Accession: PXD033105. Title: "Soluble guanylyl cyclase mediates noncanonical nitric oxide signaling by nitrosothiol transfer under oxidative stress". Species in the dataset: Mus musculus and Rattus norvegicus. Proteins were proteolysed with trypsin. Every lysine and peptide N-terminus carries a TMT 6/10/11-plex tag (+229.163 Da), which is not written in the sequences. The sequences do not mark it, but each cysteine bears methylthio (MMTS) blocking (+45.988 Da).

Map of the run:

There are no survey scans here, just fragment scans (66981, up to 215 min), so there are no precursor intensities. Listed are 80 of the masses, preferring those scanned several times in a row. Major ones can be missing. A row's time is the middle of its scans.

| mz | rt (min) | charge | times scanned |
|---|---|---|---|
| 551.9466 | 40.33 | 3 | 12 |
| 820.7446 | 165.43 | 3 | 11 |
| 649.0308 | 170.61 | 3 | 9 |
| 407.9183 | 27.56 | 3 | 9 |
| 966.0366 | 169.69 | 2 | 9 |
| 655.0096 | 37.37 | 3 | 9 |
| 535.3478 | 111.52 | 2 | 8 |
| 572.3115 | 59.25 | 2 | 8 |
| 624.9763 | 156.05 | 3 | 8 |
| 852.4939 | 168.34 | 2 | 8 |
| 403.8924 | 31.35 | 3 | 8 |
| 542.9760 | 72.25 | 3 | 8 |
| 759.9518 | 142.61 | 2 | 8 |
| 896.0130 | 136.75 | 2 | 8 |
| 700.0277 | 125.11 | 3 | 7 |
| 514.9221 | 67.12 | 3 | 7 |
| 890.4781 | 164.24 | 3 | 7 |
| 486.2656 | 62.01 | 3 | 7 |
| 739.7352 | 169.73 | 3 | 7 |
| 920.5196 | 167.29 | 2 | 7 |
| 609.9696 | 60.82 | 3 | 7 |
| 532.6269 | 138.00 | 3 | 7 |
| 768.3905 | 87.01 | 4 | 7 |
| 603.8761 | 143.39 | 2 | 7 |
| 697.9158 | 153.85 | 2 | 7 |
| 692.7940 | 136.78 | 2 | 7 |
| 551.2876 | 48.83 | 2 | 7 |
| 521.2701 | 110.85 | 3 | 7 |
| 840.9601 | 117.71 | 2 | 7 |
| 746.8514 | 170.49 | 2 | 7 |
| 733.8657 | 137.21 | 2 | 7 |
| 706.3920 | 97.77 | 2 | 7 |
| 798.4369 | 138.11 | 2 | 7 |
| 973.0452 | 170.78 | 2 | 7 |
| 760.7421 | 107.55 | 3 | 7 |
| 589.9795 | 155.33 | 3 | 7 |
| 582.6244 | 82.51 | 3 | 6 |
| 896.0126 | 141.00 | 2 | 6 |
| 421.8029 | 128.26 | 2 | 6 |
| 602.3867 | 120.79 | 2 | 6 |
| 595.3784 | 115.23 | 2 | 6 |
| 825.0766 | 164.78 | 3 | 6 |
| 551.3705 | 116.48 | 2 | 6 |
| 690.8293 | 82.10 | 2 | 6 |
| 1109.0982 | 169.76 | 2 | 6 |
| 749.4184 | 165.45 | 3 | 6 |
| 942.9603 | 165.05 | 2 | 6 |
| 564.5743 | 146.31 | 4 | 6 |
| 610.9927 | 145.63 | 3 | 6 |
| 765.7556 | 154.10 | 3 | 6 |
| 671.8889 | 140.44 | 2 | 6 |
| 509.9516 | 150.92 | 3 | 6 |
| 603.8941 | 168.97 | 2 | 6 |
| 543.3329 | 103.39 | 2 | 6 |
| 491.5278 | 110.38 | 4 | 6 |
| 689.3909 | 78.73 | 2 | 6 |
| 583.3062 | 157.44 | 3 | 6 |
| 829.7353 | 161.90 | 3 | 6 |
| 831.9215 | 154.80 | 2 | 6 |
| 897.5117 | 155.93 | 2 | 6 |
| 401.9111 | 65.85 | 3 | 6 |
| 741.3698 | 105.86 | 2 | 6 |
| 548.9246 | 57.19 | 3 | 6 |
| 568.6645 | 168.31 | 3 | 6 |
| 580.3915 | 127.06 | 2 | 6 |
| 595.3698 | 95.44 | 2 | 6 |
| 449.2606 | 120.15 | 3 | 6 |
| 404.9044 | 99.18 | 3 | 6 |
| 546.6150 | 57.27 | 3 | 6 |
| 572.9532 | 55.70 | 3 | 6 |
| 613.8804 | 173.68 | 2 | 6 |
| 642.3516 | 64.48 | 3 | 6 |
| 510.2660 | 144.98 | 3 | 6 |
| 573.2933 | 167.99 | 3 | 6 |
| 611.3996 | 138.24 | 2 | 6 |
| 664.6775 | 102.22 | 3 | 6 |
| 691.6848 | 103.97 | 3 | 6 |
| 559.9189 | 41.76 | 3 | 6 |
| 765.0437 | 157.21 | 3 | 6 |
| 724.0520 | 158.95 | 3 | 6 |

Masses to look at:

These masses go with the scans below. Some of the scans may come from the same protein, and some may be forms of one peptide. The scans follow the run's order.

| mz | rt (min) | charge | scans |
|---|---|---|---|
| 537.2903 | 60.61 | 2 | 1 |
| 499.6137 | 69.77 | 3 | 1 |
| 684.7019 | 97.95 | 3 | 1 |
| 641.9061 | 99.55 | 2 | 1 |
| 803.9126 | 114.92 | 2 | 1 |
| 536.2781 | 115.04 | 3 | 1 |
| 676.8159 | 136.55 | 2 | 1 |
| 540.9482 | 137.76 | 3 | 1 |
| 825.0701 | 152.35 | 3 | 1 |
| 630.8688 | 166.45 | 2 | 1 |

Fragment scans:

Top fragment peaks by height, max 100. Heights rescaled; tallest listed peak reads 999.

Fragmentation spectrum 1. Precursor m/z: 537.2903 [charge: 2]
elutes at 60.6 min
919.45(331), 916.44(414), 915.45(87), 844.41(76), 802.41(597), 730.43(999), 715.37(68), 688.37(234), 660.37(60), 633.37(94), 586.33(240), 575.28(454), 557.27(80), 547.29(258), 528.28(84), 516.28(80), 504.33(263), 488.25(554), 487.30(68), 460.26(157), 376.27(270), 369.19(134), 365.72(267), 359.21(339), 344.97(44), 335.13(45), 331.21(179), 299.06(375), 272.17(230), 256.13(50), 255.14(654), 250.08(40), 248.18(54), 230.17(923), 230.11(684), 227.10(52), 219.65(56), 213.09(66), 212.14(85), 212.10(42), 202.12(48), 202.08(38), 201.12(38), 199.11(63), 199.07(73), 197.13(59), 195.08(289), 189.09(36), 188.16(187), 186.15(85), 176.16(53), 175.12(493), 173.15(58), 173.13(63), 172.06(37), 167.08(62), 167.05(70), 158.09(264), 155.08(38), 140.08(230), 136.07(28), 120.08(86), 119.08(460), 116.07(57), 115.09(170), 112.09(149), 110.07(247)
Hits:
1. EESLNPR (98%)
Identified fragments:
  112.09 imm(R-NH3)
  158.09 y1-NH3
  175.12 y1
  230.17 tag ion
  255.14 y2-NH3
  272.17 y2
  331.21 a1
  359.21 b1
  369.19 y3-NH3
  460.26 a2
  488.25 b2
  528.28 precursor-H2O 2+
  547.29 a3
  557.27 b3-H2O
  575.28 b3
  586.33 y5
  660.37 a4
  688.37 b4
  715.37 y6
  802.41 b5

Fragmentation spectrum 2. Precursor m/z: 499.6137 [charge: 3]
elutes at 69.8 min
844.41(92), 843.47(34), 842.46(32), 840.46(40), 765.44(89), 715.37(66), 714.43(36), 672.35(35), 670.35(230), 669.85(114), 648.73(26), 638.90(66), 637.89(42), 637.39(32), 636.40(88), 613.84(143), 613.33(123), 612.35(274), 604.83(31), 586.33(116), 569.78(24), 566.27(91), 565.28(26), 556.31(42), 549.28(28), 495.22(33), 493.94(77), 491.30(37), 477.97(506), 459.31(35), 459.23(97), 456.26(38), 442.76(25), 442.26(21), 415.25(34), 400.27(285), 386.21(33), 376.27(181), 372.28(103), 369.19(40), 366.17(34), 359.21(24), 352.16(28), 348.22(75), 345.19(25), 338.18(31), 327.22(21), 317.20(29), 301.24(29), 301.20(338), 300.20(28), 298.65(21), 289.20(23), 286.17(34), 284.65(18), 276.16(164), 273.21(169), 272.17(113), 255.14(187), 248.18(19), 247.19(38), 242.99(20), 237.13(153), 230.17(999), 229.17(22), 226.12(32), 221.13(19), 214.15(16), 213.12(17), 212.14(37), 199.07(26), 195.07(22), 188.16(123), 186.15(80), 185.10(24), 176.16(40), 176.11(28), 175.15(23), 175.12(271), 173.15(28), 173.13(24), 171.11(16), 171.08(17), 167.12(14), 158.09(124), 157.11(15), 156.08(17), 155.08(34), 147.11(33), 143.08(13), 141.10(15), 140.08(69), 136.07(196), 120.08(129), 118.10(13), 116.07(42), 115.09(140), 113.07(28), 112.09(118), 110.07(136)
Relative to scan 1, this peptide measures about 423.25 Da heavier. Shared peaks include scan 1's y1, y2, y5 and y6.
Hits:
1. AVPREESLNPR (99%)
Identified fragments:
  112.09 imm(R-NH3)
  157.11 y1-H2O
  158.09 y1-NH3
  175.12 y1
  230.17 tag ion
  255.14 y2-NH3
  272.17 y2
  273.21 a1
  301.20 b1
  327.22 b4 2+
  369.19 y3-NH3
  372.28 a2
  386.21 y3
  400.27 b2
  456.26 b6 2+
  493.94 precursor-NH3 3+
  549.28 y9 2+
  556.31 b8 2+
  586.33 y5
  613.33 b9 2+
  613.84 b9 2+ isotope
  636.40 b4-NH3
  715.37 y6
  765.44 b5-NH3
  844.41 y7

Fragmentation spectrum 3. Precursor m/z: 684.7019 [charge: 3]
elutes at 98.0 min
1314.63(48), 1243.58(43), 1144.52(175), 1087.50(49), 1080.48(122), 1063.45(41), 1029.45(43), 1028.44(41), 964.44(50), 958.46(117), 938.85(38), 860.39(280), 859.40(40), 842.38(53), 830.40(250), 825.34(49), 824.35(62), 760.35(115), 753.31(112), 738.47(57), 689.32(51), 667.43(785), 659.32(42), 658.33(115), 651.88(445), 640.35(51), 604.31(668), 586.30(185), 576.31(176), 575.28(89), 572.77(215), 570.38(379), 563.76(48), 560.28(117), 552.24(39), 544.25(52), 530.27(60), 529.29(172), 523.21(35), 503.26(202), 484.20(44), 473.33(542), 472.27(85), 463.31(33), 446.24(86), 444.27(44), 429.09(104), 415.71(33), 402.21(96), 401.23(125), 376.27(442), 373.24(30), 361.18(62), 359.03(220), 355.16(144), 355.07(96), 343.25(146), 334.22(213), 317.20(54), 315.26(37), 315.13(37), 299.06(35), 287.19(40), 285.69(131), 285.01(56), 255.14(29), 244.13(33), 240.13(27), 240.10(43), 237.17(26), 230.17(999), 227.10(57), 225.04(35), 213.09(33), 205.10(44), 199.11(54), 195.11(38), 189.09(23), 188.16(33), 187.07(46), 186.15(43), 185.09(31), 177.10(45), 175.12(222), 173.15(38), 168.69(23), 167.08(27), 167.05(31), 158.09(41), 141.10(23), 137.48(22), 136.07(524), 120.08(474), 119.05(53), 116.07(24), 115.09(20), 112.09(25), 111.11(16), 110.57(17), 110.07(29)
Hits:
1. SEGTPEQEGVAAPPPK (99%)
Identified fragments:
  230.17 tag ion
  237.17 y2 2+
  240.13 internal AAP
  285.69 y3 2+
  315.13 internal QEG
  317.20 b1
  334.22 y4 2+
  355.16 internal PEQ
  376.27 y1
  446.24 b2
  473.33 y2
  484.20 internal PEQE
  503.26 b3
  570.38 y3
  576.31 a4
  586.30 b4-H2O
  604.31 b4
  667.43 y4
  738.47 y5
  830.40 b6
  958.46 b7
  1087.50 b8
  1144.52 b9
  1243.58 b10
  1314.63 b11

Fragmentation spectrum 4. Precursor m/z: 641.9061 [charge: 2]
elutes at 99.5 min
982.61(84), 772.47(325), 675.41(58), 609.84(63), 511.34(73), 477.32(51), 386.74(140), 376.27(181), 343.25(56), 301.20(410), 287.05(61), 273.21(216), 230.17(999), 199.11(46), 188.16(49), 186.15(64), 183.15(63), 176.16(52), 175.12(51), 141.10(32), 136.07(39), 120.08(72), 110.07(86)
Hits:
1. APIPPTTK (98%)
Identified fragments:
  199.11 internal PT
  230.17 tag ion
  273.21 a1
  301.20 b1
  376.27 y1
  386.74 y5 2+
  477.32 y2
  511.34 b3
  675.41 y4
  772.47 y5
  982.61 y7

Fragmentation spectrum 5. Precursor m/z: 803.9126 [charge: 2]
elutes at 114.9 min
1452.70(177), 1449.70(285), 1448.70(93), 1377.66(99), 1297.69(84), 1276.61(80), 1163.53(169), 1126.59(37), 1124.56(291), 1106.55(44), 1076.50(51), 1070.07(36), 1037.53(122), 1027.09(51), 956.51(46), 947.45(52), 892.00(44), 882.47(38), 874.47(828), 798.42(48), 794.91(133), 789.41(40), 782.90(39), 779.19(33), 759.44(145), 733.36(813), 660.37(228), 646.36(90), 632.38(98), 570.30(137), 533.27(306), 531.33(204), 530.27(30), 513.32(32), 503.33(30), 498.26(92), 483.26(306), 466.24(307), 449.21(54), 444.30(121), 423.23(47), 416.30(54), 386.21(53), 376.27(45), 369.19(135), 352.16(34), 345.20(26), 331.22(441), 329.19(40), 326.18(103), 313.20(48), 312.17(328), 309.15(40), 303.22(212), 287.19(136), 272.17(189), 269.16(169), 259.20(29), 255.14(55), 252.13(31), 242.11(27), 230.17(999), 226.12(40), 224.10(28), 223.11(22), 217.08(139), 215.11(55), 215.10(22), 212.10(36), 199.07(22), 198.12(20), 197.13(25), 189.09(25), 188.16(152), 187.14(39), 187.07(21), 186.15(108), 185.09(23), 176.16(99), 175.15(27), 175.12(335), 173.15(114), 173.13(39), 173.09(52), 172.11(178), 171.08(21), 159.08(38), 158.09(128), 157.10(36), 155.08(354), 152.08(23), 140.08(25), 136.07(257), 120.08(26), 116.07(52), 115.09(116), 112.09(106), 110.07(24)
Hits:
1. TLSEVDYSPGPGR (99%)
Identified fragments:
  112.09 imm(R-NH3)
  136.07 imm(Y)
  155.08 internal PG
  157.10 internal SP-CO
  158.09 y1-NH3
  175.12 y1
  185.09 internal SP
  189.09 internal SE-CO
  199.07 internal SE-H2O
  212.10 internal GPG
  215.10 internal VD
  215.11 y2-NH3
  217.08 internal SE
  224.10 internal SPG-H2O
  230.17 tag ion
  242.11 internal SPG
  252.13 internal PGP
  303.22 a1
  309.15 internal PGPG
  312.17 y3-NH3
  329.19 y3
  331.22 b1
  369.19 y4-NH3
  386.21 y4
  416.30 a2
  444.30 b2
  466.24 y5-NH3
  483.26 y5
  503.33 a3
  513.32 b3-H2O
  531.33 b3
  570.30 y6
  632.38 a4
  660.37 b4
  733.36 y7
  759.44 b5
  794.91 precursor-H2O 2+
  874.47 b6
  947.45 y9
  1037.53 b7
  1076.50 y10
  1106.55 b8-H2O
  1124.56 b8
  1163.53 y11
  1276.61 y12

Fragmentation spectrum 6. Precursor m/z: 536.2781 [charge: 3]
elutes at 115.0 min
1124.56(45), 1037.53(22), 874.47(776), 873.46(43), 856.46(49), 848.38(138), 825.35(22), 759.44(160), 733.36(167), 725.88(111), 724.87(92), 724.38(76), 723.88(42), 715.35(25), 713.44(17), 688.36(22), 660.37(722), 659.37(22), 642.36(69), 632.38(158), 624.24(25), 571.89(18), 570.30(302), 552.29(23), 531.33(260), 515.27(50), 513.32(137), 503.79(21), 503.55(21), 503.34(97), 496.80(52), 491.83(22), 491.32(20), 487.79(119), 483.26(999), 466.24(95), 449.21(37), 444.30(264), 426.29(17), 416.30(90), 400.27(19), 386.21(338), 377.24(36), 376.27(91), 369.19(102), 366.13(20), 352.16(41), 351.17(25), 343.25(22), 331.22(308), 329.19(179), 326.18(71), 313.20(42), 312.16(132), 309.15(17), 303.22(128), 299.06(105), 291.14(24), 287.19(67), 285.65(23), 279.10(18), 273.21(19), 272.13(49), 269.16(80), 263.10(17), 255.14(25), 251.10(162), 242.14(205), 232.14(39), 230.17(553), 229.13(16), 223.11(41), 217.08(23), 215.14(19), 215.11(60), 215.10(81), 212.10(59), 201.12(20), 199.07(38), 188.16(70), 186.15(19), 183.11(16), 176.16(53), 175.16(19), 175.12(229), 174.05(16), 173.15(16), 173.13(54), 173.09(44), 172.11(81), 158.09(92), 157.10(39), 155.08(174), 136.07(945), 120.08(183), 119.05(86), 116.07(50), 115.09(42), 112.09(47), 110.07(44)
Same neutral mass as scan 5, at another charge and at about the same time. Shared peaks include that scan's b7, b8, y1, y3, y4, y5, y6 and y7.
Hits:
1. TLSEVDYSPGPGR (99%)
Identified fragments:
  112.09 imm(R-NH3)
  136.07 imm(Y)
  155.08 internal PG
  158.09 y1-NH3
  173.13 internal LS-CO
  175.12 y1
  183.11 internal LS-H2O
  199.07 internal SE-H2O
  201.12 internal LS
  212.10 internal GPG
  215.10 internal VD
  215.11 y2-NH3
  217.08 internal SE
  223.11 internal YS-CO
  230.17 tag ion
  232.14 y2
  242.14 y5 2+
  251.10 internal YS
  279.10 internal DY
  285.65 y6 2+
  303.22 a1
  309.15 internal PGPG
  312.16 y3-NH3
  329.19 y3
  331.22 b1
  366.13 internal DYS
  369.19 y4-NH3
  386.21 y4
  416.30 a2
  426.29 b2-H2O
  444.30 b2
  466.24 y5-NH3
  483.26 y5
  503.34 a3
  513.32 b3-H2O
  531.33 b3
  552.29 y6-H2O
  570.30 y6
  632.38 a4
  642.36 b4-H2O
  660.37 b4
  715.35 y7-H2O
  733.36 y7
  759.44 b5
  848.38 y8
  856.46 b6-H2O
  874.47 b6
  1037.53 b7
  1124.56 b8

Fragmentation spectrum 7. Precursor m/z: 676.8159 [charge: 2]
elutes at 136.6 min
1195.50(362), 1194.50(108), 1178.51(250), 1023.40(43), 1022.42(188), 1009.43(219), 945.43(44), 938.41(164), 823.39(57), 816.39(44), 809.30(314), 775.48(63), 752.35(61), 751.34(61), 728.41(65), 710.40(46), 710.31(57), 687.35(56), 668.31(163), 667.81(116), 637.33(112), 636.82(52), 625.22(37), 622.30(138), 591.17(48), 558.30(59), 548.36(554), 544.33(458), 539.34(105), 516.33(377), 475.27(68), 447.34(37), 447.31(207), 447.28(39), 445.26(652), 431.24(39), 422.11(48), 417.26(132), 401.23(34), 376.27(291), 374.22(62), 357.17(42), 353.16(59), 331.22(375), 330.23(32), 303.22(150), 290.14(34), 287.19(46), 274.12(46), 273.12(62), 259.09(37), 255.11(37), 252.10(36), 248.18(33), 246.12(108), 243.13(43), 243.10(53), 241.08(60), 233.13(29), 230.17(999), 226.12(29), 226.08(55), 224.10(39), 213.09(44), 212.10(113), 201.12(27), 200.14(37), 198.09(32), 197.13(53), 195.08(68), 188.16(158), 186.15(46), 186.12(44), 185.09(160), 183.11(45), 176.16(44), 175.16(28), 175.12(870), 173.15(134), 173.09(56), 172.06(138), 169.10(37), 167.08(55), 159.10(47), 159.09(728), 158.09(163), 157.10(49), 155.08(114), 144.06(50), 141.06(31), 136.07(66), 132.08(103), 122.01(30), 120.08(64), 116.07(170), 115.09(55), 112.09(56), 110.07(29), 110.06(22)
Hits:
1. TNVPSWCDR (99%)
Identified fragments:
  112.09 imm(R-NH3)
  157.10 internal PS-CO
  158.09 y1-NH3
  159.09 imm(W)
  167.08 internal PS-H2O
  175.12 y1
  185.09 internal PS
  197.13 internal VP
  230.17 tag ion
  246.12 internal SW-CO
  273.12 y2-NH3
  274.12 internal SW
  290.14 y2
  303.22 a1
  331.22 b1
  417.26 a2
  422.11 y3-NH3
  445.26 b2
  516.33 a3
  544.33 b3
  625.22 y4
  667.81 precursor-H2O 2+
  668.31 precursor-NH3 2+
  710.40 b5-H2O
  728.41 b5
  809.30 y6
  1022.42 y8
  1178.51 b8
Likely co-fragmented peptide: GSTM[+15.9949]EEELENITAK (3+, m/z 676.01): b2 374.22, y1 376.27, y2 447.31, b3 475.27, y3 548.36, b4 622.30, b5 751.34, y5 775.48, b7 1009.43

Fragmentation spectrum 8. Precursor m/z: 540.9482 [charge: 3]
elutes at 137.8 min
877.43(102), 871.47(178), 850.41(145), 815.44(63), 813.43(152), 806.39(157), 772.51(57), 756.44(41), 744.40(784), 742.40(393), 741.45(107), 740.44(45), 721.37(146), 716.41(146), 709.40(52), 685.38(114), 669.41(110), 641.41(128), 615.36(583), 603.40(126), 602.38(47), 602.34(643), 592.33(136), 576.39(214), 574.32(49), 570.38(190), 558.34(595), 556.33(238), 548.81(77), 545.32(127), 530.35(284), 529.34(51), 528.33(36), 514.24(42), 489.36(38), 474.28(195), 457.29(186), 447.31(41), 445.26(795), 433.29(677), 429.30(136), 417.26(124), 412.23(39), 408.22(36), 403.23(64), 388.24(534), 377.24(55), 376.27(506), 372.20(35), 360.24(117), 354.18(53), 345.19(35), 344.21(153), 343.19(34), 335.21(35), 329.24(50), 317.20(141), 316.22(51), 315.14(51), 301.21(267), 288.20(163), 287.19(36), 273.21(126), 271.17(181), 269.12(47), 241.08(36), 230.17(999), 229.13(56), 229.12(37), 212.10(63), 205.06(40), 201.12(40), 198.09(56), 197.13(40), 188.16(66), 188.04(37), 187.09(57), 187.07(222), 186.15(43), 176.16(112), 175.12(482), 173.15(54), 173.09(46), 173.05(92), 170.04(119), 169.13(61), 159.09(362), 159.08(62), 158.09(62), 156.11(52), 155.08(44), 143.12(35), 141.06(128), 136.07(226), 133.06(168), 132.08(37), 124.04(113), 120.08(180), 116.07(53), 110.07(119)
Hits:
1. ASGLGEAGM[+15.9949]GAWLR (99%)
Identified fragments:
  158.09 y1-NH3
  159.08 internal GE-CO
  159.09 imm(W)
  175.12 y1
  187.07 internal GE
  205.06 internal GM[+15.9949]
  229.13 y3-NH3 2+
  230.17 tag ion
  271.17 y2-NH3
  273.21 a1
  288.20 y2
  301.21 b1
  315.14 internal GAW
  360.24 a2
  388.24 b2
  417.26 a3
  445.26 b3
  474.28 y3
  530.35 a4
  545.32 y4
  558.34 b4
  602.34 y5
  615.36 b5
  685.38 y6-CH4SO
  716.41 a6
  742.40 y7-CH4SO
  744.40 b6
  806.39 y7
  813.43 y8-CH4SO
  815.44 b7
  877.43 y8

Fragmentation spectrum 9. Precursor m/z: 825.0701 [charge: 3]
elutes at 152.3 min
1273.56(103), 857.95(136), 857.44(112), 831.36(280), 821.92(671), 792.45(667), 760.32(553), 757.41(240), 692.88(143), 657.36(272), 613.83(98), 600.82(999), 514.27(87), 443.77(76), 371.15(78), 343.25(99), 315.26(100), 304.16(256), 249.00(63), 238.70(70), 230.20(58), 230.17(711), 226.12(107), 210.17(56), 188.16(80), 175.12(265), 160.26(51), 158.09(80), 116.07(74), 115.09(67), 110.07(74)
Hits:
1. IRESIQEDLAEEAPCPQGGR (90%)
Identified fragments:
  158.09 y1-NH3
  175.12 y1
  226.12 internal PQ
  230.17 tag ion
  315.26 a1
  343.25 b1
  514.27 y5
  600.82 b8 2+
  657.36 b9 2+
  692.88 b10 2+
  757.41 b11 2+
  760.32 y7
  821.92 b12 2+
  831.36 y8
  857.44 b13 2+
  857.95 b13 2+ isotope
  1273.56 y12

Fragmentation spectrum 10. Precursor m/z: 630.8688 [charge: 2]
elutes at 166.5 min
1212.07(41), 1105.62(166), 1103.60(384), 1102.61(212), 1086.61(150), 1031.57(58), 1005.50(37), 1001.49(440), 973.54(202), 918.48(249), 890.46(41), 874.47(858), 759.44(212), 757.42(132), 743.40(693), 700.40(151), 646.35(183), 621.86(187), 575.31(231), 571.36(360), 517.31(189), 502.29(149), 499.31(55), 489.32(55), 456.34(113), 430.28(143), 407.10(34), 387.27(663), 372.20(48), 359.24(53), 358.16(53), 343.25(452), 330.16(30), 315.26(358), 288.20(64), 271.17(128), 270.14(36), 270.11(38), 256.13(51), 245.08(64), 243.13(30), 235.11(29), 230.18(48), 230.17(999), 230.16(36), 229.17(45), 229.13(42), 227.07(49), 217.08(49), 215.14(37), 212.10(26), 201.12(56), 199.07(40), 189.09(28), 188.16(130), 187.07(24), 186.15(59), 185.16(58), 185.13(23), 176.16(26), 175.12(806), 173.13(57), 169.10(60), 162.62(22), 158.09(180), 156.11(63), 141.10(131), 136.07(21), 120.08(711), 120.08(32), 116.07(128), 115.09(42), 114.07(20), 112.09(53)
Hits:
1. LSSLEDVLR (99%)
Identified fragments:
  112.09 imm(R-NH3)
  158.09 y1-NH3
  173.13 internal SL-CO
  175.12 y1
  201.12 internal SL
  215.14 internal LE-CO
  217.08 internal ED-CO
  227.07 internal ED-H2O
  230.17 tag ion
  243.13 internal LE
  245.08 internal ED
  271.17 y2-NH3
  288.20 y2
  315.26 a1
  330.16 internal SLE
  343.25 b1
  358.16 internal LED
  387.27 y3
  430.28 b2
  489.32 a3
  499.31 b3-H2O
  502.29 y4
  517.31 b3
  621.86 precursor-H2O 2+
  759.44 b5
  874.47 b6
  918.48 y8
  973.54 b7
  1086.61 b8

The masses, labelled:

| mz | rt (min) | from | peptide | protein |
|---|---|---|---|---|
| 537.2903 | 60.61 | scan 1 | EESLNPR | Inppl1 |
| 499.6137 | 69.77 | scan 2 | AVPREESLNPR | Inppl1 |
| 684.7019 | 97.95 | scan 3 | SEGTPEQEGVAAPPPK | Inppl1 |
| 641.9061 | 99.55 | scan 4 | APIPPTTK | Inppl1 |
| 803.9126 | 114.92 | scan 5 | TLSEVDYSPGPGR | Inppl1 |
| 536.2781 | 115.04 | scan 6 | TLSEVDYSPGPGR | Inppl1 |
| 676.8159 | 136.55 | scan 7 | TNVPSWCDR | Inppl1 |
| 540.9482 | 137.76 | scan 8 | ASGLGEAGM[+15.9949]GAWLR | Inppl1 |
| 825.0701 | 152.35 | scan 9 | IRESIQEDLAEEAPCPQGGR | Inppl1 |
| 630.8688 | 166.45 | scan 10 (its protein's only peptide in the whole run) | LSSLEDVLR | Sun1 (rests on one peptide) |

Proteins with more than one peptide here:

- Scans 1, 2, 3, 4, 5, 6, 7, 8 and 9: 8 peptides of Phosphatidylinositol 3,4,5-trisphosphate 5-phosphatase 2 (Inppl1, Q9WVR3, Rattus norvegicus). These scans cover residues 684-692, 951-961, 964-979, 1008-1015, 1130-1142 and 1172-1205 of its 1257 residues.